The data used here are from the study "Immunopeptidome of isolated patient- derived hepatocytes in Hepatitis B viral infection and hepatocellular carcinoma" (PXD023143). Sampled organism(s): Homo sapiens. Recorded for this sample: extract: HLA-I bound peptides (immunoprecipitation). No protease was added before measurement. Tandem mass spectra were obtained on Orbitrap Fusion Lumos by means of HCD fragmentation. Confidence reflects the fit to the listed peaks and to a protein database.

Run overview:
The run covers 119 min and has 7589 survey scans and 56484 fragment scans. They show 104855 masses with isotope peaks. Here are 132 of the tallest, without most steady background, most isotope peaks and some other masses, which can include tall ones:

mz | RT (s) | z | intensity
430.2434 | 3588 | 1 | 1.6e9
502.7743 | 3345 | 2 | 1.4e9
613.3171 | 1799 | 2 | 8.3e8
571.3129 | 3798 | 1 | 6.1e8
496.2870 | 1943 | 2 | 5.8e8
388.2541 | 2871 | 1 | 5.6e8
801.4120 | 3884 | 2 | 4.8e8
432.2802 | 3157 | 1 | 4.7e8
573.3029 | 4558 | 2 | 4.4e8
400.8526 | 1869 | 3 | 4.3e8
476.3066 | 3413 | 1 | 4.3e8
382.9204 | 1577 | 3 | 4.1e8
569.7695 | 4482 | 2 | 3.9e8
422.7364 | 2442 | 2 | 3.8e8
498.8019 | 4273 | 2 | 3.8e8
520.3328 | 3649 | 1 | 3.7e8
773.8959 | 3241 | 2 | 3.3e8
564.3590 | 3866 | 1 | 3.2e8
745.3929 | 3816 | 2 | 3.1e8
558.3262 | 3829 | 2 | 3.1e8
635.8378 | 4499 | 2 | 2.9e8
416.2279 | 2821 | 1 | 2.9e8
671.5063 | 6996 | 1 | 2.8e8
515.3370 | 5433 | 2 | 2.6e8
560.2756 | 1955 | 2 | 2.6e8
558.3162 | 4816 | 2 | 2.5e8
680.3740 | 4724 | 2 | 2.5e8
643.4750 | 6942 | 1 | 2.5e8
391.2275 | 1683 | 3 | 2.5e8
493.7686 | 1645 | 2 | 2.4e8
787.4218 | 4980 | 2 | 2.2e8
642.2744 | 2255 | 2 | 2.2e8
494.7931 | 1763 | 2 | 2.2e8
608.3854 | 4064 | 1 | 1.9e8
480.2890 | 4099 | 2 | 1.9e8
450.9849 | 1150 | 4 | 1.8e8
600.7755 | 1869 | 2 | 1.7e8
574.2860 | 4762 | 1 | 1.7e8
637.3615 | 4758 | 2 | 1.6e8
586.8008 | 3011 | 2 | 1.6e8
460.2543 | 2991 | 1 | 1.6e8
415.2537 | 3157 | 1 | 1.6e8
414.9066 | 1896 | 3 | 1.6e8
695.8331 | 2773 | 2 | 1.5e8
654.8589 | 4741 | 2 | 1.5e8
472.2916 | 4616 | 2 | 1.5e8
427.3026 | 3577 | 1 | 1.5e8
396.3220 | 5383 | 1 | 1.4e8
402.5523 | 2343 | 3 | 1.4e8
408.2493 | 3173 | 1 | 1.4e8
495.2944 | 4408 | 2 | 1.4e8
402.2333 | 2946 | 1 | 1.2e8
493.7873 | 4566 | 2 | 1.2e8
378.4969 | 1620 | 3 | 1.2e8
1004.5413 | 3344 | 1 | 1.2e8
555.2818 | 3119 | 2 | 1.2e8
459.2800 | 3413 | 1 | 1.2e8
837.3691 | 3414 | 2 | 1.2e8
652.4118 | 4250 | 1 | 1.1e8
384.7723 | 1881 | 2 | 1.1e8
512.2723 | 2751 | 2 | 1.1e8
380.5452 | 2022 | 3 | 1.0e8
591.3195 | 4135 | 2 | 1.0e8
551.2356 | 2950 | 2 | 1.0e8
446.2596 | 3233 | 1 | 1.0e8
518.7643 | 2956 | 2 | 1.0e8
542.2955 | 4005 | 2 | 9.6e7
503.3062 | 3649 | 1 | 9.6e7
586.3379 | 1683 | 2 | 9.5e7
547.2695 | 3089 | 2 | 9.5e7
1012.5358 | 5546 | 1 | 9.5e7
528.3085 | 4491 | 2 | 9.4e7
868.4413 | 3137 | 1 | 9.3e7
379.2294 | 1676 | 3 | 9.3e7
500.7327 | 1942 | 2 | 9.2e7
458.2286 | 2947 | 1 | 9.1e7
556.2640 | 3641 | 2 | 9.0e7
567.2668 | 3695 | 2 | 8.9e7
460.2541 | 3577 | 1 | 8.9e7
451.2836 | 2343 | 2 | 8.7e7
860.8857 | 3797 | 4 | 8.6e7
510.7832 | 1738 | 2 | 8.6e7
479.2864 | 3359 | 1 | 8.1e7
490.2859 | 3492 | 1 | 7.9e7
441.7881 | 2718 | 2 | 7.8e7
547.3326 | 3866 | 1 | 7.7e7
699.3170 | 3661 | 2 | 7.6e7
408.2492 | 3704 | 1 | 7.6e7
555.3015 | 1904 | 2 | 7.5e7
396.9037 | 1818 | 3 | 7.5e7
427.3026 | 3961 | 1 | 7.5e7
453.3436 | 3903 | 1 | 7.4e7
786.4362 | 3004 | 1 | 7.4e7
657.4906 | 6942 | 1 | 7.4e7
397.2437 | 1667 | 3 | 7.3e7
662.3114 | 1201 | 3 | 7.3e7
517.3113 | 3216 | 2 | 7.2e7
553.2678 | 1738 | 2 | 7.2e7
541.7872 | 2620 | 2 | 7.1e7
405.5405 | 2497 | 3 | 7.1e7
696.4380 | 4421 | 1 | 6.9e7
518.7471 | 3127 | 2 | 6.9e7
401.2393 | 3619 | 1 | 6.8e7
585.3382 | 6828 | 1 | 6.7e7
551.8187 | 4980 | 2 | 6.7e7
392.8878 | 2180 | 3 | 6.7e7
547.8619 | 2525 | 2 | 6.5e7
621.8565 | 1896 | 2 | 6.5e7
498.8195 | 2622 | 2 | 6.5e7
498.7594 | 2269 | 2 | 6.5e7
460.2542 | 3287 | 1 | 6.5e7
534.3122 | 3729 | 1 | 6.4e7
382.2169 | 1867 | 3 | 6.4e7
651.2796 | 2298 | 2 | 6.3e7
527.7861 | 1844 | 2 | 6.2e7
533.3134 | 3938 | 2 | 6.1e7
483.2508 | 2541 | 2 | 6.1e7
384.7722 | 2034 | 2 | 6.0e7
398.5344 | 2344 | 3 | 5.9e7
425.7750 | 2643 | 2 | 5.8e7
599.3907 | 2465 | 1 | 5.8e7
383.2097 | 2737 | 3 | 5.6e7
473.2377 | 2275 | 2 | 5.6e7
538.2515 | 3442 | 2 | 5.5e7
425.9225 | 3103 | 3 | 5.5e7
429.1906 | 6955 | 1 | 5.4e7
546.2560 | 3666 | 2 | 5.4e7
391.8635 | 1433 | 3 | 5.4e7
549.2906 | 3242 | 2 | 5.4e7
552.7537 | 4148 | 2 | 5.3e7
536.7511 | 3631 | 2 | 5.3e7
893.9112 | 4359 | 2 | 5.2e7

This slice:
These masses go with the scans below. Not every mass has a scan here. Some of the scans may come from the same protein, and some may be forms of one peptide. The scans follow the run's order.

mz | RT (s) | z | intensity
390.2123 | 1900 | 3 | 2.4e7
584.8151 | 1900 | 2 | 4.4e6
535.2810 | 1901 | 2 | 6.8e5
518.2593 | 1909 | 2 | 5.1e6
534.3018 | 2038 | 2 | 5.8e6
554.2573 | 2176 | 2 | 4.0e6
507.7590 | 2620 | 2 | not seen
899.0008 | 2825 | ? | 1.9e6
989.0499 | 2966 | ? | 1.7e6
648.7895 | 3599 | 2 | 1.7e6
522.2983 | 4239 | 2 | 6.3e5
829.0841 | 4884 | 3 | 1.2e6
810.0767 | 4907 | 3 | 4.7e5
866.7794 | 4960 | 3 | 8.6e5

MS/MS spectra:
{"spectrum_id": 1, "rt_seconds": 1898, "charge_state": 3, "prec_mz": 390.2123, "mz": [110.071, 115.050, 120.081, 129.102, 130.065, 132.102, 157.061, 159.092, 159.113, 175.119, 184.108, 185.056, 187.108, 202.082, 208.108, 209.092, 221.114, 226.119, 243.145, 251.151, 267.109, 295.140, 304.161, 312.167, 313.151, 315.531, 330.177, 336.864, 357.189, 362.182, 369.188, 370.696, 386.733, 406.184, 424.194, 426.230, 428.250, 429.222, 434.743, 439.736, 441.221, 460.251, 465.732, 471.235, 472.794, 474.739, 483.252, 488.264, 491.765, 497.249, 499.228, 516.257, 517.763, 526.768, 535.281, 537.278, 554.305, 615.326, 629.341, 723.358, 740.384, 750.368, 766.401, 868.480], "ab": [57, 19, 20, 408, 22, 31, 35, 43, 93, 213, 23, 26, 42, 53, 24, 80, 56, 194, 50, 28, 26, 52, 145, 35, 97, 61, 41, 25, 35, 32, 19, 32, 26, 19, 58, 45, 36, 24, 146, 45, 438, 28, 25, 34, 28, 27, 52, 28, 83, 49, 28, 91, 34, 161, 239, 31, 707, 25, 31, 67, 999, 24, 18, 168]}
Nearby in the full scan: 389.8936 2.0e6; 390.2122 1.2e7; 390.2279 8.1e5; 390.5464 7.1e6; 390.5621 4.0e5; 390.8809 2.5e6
ID: VSNKWLHER
Estimated confidence: 0.99
Matched peaks: 110.071 = Imm-H | 159.092 = Imm-W | 159.113 = a2+ | 175.119 = y1+ | 187.108 = b2+ | 202.082 = int. SN | 221.114 = y3++ | 243.145 = int. NK | 251.151 = int. LH | 267.109 = int. HE | 304.161 = y2+ | 312.167 = int. SNK-H2O | 330.177 = int. SNK | 357.189 = y8+++ | 362.182 = y5-NH3++ | 370.696 = y5++ | 424.194 = y3-NH3+ | 426.230 = y6-NH3++ | 429.222 = int. NKW | 434.743 = y6++ | 441.221 = y3+ | 483.252 = y7-NH3++ | 491.765 = y7++ | 516.257 = int. SNKW | 526.768 = y8-NH3++ | 535.281 = y8++ | 537.278 = y4-NH3+ | 554.305 = y4+ | 615.326 = b5+ | 723.358 = y5-NH3+ | 740.384 = y5+ | 868.480 = y6+

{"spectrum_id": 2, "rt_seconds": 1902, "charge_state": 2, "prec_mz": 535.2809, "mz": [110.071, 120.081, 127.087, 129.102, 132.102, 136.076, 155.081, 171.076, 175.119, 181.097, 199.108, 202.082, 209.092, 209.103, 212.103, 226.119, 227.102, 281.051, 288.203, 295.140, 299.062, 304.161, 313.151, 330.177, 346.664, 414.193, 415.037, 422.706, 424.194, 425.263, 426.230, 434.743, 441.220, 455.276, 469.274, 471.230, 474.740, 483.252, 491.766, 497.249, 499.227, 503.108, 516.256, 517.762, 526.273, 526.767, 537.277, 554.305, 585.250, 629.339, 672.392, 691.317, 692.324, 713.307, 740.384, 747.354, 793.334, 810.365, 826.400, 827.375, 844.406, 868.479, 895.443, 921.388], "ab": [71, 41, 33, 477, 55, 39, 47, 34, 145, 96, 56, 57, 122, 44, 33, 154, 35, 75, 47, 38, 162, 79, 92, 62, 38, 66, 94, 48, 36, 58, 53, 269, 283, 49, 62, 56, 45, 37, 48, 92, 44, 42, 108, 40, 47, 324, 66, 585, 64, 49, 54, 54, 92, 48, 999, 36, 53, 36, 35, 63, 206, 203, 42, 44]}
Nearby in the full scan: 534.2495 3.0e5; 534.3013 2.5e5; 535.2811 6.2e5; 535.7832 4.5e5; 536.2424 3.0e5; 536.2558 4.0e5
Compared with scan 1, this peptide measures about 99.07 Da lighter. Shared peaks include that scan's y1+, y2+, y3+, y4+, y5+, y6+, y6++ and y7++. Shifted by that mass: that scan's b5+ to 516.256 (b4+ here).
ID: SNKWLHER
Estimated confidence: 0.99
Matched peaks: 110.071 = Imm-H | 175.119 = y1+ | 202.082 = b2+ | 304.161 = y2+ | 313.151 = b3-NH3+ | 330.177 = b3+ | 424.194 = y3-NH3+ | 426.230 = y6-NH3++ | 434.743 = y6++ | 441.220 = y3+ | 483.252 = y7-NH3++ | 491.766 = y7++ | 499.227 = b4-NH3+ | 516.256 = b4+ | 526.273 = parent-H2O++ | 526.767 = parent-NH3++ | 537.277 = y4-NH3+ | 554.305 = y4+ | 629.339 = b5+ | 740.384 = y5+ | 868.479 = y6+ | 895.443 = b7+

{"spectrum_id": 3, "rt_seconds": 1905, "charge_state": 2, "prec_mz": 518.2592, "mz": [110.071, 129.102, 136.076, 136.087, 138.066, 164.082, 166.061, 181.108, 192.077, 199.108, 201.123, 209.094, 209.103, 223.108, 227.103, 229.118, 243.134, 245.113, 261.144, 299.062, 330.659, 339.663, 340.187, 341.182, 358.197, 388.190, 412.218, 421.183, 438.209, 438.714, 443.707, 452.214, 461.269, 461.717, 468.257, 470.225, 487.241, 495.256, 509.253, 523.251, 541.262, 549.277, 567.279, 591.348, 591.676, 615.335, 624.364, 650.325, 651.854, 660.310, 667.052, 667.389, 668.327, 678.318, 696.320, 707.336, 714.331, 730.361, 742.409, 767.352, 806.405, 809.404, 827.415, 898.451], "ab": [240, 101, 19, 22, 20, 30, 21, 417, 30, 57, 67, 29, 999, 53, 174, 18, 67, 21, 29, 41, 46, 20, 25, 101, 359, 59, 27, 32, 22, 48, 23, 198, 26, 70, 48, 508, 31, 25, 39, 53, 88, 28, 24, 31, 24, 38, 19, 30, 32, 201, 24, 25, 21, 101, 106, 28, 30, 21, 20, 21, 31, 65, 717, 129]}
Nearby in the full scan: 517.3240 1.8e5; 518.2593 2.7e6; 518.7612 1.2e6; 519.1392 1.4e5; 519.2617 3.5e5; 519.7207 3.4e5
ID: HAPDKEPEL
Estimated confidence: 0.99
Matched peaks: 110.071 = Imm-H | 181.108 = a2+ | 199.108 = int. EP-CO | 209.094 = int. EP-H2O | 209.103 = b2+ | 227.103 = int. EP | 243.134 = y2-H2O+ | 261.144 = y2+ | 330.659 = b6-H2O++ | 339.663 = b6++ | 340.187 = y3-H2O+ | 341.182 = int. PDK | 358.197 = y3+ | 388.190 = b7++ | 412.218 = int. APDK | 421.183 = b4+ | 443.707 = b8-H2O++ | 470.225 = int. PDKE | 487.241 = y4+ | 509.253 = parent-H2O++ | 549.277 = b5+ | 567.279 = int. PDKEP | 615.335 = y5+ | 650.325 = a6+ | 660.310 = b6-H2O+ | 678.318 = b6+ | 696.320 = int. PDKEPE | 730.361 = y6+ | 809.404 = y7-H2O+ | 827.415 = y7+ | 898.451 = y8+

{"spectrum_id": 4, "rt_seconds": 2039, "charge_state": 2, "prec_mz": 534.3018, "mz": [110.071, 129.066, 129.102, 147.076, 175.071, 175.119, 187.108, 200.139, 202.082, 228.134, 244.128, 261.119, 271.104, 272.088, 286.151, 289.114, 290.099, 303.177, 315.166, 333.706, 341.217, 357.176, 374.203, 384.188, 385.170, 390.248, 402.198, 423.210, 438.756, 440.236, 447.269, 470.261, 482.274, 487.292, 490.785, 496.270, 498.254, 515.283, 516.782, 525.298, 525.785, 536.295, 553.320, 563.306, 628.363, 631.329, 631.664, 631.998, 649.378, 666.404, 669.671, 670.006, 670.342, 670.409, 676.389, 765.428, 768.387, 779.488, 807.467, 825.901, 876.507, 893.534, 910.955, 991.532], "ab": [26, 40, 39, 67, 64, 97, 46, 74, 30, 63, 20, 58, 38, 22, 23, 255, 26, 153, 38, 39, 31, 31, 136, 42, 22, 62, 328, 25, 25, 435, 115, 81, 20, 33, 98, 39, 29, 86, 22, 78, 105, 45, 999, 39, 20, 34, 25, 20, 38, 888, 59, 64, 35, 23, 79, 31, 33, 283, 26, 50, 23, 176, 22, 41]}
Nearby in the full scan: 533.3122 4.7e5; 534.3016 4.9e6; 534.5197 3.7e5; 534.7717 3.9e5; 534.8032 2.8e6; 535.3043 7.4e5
ID: SSNLIIHQR
Estimated confidence: 0.65
Not ruled out: SSNLILHQR (0.20); SSNLLLHQR (0.15)
Matched peaks (top candidate): 110.071 = Imm-H | 147.076 = a2+ | 175.071 = b2+ | 175.119 = y1+ | 200.139 = int. NL-CO | 202.082 = int. SN | 228.134 = int. NL | 261.119 = a3+ | 271.104 = b3-H2O+ | 272.088 = b3-NH3+ | 286.151 = y2-NH3+ | 289.114 = b3+ | 303.177 = y2+ | 315.166 = int. SNL | 333.706 = y5++ | 341.217 = int. NLI | 374.203 = a4+ | 384.188 = b4-H2O+ | 385.170 = b4-NH3+ | 390.248 = y6++ | 402.198 = b4+ | 423.210 = y3-NH3+ | 438.756 = y7-NH3++ | 440.236 = y3+ | 447.269 = y7++ | 482.274 = y8-NH3++ | 490.785 = y8++ | 498.254 = b5-NH3+ | 515.283 = b5+ | 525.298 = parent-H2O++ | 525.785 = parent-NH3++ | 536.295 = y4-NH3+ | 553.320 = y4+ | 628.363 = b6+ | 649.378 = y5-NH3+ | 666.404 = y5+ | 765.428 = b7+ | 779.488 = y6+ | 876.507 = y7-NH3+ | 893.534 = y7+

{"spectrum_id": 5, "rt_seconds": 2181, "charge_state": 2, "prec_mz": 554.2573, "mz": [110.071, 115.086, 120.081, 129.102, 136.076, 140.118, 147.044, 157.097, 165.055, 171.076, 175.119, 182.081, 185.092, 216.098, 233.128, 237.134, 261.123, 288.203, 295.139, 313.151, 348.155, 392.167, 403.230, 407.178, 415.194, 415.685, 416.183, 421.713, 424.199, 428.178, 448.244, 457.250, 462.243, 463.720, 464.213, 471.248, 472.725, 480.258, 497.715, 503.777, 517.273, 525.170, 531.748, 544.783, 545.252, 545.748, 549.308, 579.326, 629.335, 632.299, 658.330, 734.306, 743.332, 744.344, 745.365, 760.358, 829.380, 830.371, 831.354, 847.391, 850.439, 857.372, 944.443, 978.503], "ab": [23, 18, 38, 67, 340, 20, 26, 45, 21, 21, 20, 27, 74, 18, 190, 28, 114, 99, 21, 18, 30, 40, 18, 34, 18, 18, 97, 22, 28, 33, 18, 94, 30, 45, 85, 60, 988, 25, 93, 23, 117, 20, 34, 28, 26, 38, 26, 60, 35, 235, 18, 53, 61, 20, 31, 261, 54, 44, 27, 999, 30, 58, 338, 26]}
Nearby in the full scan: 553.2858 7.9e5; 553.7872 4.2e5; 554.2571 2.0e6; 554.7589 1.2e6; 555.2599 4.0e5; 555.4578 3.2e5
ID: YPSQDNDRL
Estimated confidence: 0.99
Matched peaks: 136.076 = Imm-Y | 157.097 = int. PS-CO | 185.092 = int. PS | 216.098 = int. SQ | 233.128 = a2+ | 261.123 = b2+ | 288.203 = y2+ | 295.139 = int. PSQ-H2O | 313.151 = int. PSQ | 348.155 = b3+ | 403.230 = y3+ | 415.194 = y7-H2O++ | 415.685 = y7-NH3++ | 424.199 = y7++ | 428.178 = int. PSQD | 463.720 = y8-H2O++ | 464.213 = y8-NH3++ | 472.725 = y8++ | 517.273 = y4+ | 545.252 = parent-H2O++ | 545.748 = parent-NH3++ | 632.299 = y5+ | 743.332 = y6-NH3+ | 760.358 = y6+ | 829.380 = y7-H2O+ | 830.371 = y7-NH3+ | 847.391 = y7+ | 944.443 = y8+

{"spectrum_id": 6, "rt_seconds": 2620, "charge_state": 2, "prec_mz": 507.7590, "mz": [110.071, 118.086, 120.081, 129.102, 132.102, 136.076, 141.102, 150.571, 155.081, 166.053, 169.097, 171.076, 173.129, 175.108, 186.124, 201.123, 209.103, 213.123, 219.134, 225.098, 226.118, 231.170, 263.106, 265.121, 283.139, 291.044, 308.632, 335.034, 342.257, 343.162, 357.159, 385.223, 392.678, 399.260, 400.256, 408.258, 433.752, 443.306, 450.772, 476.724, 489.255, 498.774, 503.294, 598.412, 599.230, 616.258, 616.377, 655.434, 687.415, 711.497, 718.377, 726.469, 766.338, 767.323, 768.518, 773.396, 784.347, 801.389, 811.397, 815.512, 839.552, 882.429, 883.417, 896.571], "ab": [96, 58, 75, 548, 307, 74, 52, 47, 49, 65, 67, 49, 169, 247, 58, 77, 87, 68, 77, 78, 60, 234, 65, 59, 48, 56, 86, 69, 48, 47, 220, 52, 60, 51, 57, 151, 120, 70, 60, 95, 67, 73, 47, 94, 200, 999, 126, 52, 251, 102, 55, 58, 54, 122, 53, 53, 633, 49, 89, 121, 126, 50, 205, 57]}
ID: DKEENPAVL
Estimated confidence: 0.80
Not ruled out: another sequence or form (0.20)
Matched peaks: 132.102 = y1+ | 141.102 = int. PA-CO | 169.097 = int. PA | 226.118 = b2-H2O+ | 231.170 = y2+ | 283.139 = int. NPA | 308.632 = b5++ | 357.159 = b6++ | 392.678 = b7++ | 399.260 = y4+ | 599.230 = b5-NH3+ | 616.258 = b5+ | 766.338 = b7-H2O+ | 767.323 = b7-NH3+ | 784.347 = b7+ | 883.417 = b8+

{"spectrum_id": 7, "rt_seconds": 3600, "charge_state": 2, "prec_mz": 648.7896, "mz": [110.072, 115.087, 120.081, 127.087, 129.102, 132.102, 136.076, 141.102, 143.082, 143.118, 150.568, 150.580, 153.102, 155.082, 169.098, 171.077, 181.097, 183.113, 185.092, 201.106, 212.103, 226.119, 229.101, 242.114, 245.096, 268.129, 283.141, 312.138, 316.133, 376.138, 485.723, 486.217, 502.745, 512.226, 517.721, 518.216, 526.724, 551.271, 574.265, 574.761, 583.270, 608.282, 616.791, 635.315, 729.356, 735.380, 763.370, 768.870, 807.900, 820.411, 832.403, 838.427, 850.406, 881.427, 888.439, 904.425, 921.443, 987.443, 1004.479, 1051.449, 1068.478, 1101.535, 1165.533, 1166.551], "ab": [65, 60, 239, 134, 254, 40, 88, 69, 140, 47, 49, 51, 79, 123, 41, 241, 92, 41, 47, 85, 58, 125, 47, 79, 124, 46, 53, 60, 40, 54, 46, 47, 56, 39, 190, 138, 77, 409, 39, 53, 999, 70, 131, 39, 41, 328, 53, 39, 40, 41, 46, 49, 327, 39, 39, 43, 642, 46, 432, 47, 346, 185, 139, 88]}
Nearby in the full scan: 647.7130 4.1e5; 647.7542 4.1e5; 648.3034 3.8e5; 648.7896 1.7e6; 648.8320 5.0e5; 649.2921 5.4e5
ID: MPM(ox)ADGREFNL
Estimated confidence: 0.99
Matched peaks: 120.081 = Imm-F | 132.102 = y1+ | 201.106 = a2+ | 229.101 = b2+ | 245.096 = int. PM(ox) | 312.138 = b3-CH4SO+ | 316.133 = int. PM(ox)A | 376.138 = b3+ | 551.271 = y10-CH4SO++ | 574.265 = y10-H2O++ | 574.761 = y10-NH3++ | 583.270 = y10++ | 616.791 = parent-CH4SO++ | 735.380 = y6+ | 832.403 = y7-H2O+ | 850.406 = y7+ | 904.425 = y8-NH3+ | 921.443 = y8+ | 987.443 = b9-CH4SO+ | 1004.479 = y9-CH4SO+ | 1068.478 = y9+ | 1101.535 = y10-CH4SO+ | 1165.533 = y10+

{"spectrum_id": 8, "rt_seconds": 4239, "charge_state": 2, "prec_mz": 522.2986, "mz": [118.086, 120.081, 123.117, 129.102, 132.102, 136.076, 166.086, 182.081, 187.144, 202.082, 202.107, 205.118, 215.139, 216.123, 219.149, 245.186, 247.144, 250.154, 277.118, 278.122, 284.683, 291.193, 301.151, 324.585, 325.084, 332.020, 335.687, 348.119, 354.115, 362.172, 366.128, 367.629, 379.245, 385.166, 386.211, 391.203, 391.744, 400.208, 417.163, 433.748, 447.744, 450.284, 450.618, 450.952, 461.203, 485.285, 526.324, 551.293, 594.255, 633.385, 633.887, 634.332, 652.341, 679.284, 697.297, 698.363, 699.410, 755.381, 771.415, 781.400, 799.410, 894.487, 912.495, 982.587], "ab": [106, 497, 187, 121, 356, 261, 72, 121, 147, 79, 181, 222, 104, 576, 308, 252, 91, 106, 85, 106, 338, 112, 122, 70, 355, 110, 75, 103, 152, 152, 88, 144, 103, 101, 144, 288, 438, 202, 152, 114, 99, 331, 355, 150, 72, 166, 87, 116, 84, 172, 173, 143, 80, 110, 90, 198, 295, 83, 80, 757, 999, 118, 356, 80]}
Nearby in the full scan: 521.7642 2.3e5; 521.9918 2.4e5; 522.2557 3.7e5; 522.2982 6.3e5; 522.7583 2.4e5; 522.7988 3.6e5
ID: KHGDIFTIL
Estimated confidence: 0.98
Matched peaks: 120.081 = Imm-F | 132.102 = y1+ | 245.186 = y2+ | 391.203 = b7-H2O++ | 400.208 = b7++ | 447.744 = b8-H2O++ | 551.293 = b5+ | 698.363 = b6+ | 771.415 = a7+ | 781.400 = b7-H2O+ | 799.410 = b7+ | 894.487 = b8-H2O+ | 912.495 = b8+

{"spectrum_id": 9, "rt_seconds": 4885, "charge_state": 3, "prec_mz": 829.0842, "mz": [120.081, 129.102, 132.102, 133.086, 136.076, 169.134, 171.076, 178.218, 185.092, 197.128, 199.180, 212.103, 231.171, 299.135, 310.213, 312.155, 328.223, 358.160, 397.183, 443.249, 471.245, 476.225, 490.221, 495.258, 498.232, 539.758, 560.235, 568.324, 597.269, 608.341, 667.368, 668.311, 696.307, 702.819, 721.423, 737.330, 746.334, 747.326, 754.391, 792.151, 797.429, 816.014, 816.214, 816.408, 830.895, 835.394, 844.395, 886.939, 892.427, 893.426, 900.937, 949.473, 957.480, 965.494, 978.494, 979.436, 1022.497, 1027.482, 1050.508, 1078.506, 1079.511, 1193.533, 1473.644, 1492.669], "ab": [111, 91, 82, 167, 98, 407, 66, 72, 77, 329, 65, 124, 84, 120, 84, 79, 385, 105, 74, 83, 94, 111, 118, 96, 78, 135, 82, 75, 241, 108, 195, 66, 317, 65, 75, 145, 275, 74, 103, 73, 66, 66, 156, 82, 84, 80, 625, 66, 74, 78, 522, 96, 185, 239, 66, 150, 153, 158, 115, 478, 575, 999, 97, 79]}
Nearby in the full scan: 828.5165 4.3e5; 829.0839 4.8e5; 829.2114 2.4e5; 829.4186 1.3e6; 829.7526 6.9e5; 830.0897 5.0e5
ID: GSHREEPWVDPNSPVLLEDPVL
Estimated confidence: 0.99
Matched peaks: 132.102 = y1+ | 169.134 = int. PV-CO | 185.092 = int. SP | 197.128 = int. PV | 212.103 = int. PN | 231.171 = y2+ | 299.135 = int. PNS | 310.213 = y3-H2O+ | 312.155 = int. VDP | 328.223 = y3+ | 358.160 = int. LED | 397.183 = b7++ | 443.249 = y4+ | 471.245 = int. LLED | 490.221 = b8++ | 495.258 = int. PNSPV | 498.232 = int. PWVD | 539.758 = b9++ | 597.269 = b10++ | 608.341 = int. PNSPVL | 667.368 = y6-H2O+ | 668.311 = a6+ | 696.307 = b6+ | 702.819 = b12++ | 737.330 = b13-H2O++ | 746.334 = b13++ | 835.394 = b15-H2O++ | 844.395 = b15++ | 892.427 = b16-NH3++ | 900.937 = b16++ | 957.480 = b17++ | 979.436 = b8+ | 1050.508 = a9+ | 1078.506 = b9+ | 1079.511 = b19++ | 1193.533 = b10+ | 1473.644 = b13-H2O+

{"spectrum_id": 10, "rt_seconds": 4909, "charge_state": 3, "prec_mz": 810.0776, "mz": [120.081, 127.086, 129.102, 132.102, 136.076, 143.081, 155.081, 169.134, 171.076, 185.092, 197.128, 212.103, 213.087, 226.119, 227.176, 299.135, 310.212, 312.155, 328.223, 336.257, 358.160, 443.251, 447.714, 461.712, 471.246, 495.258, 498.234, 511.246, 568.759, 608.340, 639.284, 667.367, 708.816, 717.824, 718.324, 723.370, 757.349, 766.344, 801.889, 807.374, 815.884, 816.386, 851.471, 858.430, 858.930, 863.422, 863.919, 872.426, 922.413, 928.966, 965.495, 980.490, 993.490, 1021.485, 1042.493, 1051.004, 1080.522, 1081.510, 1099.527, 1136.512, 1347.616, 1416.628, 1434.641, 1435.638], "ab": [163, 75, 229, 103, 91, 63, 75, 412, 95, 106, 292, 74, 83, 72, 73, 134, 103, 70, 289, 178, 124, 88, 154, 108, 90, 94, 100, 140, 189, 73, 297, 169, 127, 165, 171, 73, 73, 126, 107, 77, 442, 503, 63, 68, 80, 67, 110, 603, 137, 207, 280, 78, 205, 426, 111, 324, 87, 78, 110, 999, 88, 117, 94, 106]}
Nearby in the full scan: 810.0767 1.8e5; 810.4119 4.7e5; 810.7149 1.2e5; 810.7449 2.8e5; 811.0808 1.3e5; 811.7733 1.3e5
Relative to scan 9, this peptide measures about 57.02 Da lighter. Recurring here: that scan's y1+, y3+ and y4+. Moved by the same mass, divided by the ion's charge: that scan's b6+ to 639.284 (b5+ here), b8+ to 922.413 (b7+ here), b8++ to 461.712 (b7++ here), b9+ to 1021.485 (b8+ here), b9++ to 511.246 (b8++ here).
ID: SHREEPWVDPNSPVLLEDPVL
Estimated confidence: 0.99
Matched peaks: 132.102 = y1+ | 169.134 = int. PV-CO | 185.092 = int. SP | 197.128 = int. PV | 212.103 = int. PN | 213.087 = int. DP | 227.176 = int. LL | 299.135 = int. PNS | 310.212 = y3-H2O+ | 312.155 = int. VDP | 328.223 = y3+ | 358.160 = int. LED | 443.251 = y4+ | 461.712 = b7++ | 471.246 = int. LLED | 495.258 = int. PNSPV | 498.234 = int. PWVD | 511.246 = b8++ | 568.759 = b9++ | 608.340 = int. PNSPVL | 639.284 = b5+ | 667.367 = y6-H2O+ | 708.816 = b12-H2O++ | 717.824 = b12++ | 718.324 = b6-H2O+ | 757.349 = b13-H2O++ | 766.344 = b13++ | 807.374 = b14-NH3++ | 815.884 = b14++ | 816.386 = b14++ isotope | 863.422 = b15-H2O++ | 863.919 = b15-NH3++ | 872.426 = b15++ | 922.413 = b7+ | 928.966 = b16++ | 993.490 = b17++ | 1021.485 = b8+ | 1042.493 = b18-NH3++ | 1051.004 = b18++ | 1099.527 = b19++ | 1136.512 = b9+ | 1347.616 = b11+ | 1416.628 = b12-H2O+ | 1434.641 = b12+ | 1435.638 = b12+ isotope

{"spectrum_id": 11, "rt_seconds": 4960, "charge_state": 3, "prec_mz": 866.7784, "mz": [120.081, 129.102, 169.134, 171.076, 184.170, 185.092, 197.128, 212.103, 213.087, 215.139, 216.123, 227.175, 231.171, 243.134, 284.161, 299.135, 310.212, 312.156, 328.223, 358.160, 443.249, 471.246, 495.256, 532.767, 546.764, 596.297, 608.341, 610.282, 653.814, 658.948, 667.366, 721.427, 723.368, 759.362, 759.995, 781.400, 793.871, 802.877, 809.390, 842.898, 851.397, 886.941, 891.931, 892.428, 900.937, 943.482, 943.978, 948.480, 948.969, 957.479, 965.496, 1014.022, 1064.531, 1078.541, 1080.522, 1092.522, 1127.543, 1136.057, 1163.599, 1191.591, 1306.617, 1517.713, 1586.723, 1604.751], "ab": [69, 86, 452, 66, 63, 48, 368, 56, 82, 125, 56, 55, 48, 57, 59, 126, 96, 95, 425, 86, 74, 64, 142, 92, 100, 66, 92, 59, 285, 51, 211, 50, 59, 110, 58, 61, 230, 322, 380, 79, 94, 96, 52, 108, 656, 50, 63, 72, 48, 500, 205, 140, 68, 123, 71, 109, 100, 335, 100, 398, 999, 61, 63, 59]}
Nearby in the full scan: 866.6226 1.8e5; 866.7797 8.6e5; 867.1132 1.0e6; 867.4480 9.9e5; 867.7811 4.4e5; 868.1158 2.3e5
Against scan 9, this peptide measures about 113.08 Da heavier. Recurring here: that scan's y2+, y3+ and y4+. Moved by the same mass, divided by the ion's charge: scan 9's b6+ to 809.390 (b7+ here), b8+ to 1092.522 (b9+ here), b8++ to 546.764 (b9++ here), b9+ to 1191.591 (b10+ here), b9++ to 596.297 (b10++ here).
ID: LGSHREEPWVDPNSPVLLEDPVL
Estimated confidence: 0.99
Matched peaks: 169.134 = int. PV-CO | 185.092 = int. SP | 197.128 = int. PV | 212.103 = int. PN | 213.087 = int. DP | 215.139 = int. LE-CO | 227.175 = int. LL | 231.171 = y2+ | 243.134 = int. LE | 284.161 = int. SPV | 299.135 = int. PNS | 310.212 = y3-H2O+ | 312.156 = int. VDP | 328.223 = y3+ | 358.160 = int. LED | 443.249 = y4+ | 471.246 = int. LLED | 495.256 = int. PNSPV | 546.764 = b9++ | 596.297 = b10++ | 608.341 = int. PNSPVL | 653.814 = b11++ | 667.366 = y6-H2O+ | 759.362 = b13++ | 781.400 = a7+ | 793.871 = b14-H2O++ | 802.877 = b14++ | 809.390 = b7+ | 842.898 = b15-NH3++ | 851.397 = b15++ | 891.931 = b16-H2O++ | 892.428 = b16-NH3++ | 900.937 = b16++ | 948.480 = b17-H2O++ | 948.969 = b17-NH3++ | 957.479 = b17++ | 1014.022 = b18++ | 1064.531 = a9+ | 1078.541 = b19++ | 1092.522 = b9+ | 1127.543 = b20-NH3++ | 1136.057 = b20++ | 1163.599 = a10+ | 1191.591 = b10+ | 1306.617 = b11+ | 1517.713 = b13+ | 1586.723 = b14-H2O+ | 1604.751 = b14+

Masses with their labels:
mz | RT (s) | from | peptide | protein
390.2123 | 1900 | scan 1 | VSNKWLHER | P4HA1
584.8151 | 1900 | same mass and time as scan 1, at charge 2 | VSNKWLHER | P4HA1
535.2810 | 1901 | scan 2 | SNKWLHER | P4HA1
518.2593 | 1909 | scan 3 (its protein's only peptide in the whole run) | HAPDKEPEL | CTDP1 (rests on one peptide)
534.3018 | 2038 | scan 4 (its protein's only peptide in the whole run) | SSNLIIHQR (I or L uncertain) | ZNF594 (or a close relative) (rests on one peptide)
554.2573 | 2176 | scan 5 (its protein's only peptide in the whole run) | YPSQDNDRL | PLA2G7 (rests on one peptide)
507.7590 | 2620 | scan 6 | DKEENPAVL (uncertain) | EFR3A, if the peptide is right
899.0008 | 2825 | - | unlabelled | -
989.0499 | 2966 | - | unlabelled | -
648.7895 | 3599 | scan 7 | MPM(ox)ADGREFNL | PTGIS
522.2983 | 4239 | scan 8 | KHGDIFTIL | PTGIS
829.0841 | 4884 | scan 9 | GSHREEPWVDPNSPVLLEDPVL | AKR1C2 (or a close relative)
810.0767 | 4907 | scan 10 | SHREEPWVDPNSPVLLEDPVL | AKR1C2 (or a close relative)
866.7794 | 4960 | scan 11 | LGSHREEPWVDPNSPVLLEDPVL | AKR1C2 (or a close relative)

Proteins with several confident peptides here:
- Scans 1 and 2: 2 peptides of Prolyl 4-hydroxylase subunit alpha-1 (P4HA1, P13674). These scans cover residues 512-520 of its 534 residues.
- Scans 7 and 8: 2 peptides of Prostacyclin synthase (PTGIS, Q16647). These scans cover residues 60-68 and 367-377 of its 500 residues.
- Scans 9, 10 and 11: 3 peptides of Aldo-keto reductase family 1 member C2 (AKR1C2, P52895). These scans cover residues 219-241 of its 323 residues. Each could also come from a close relative.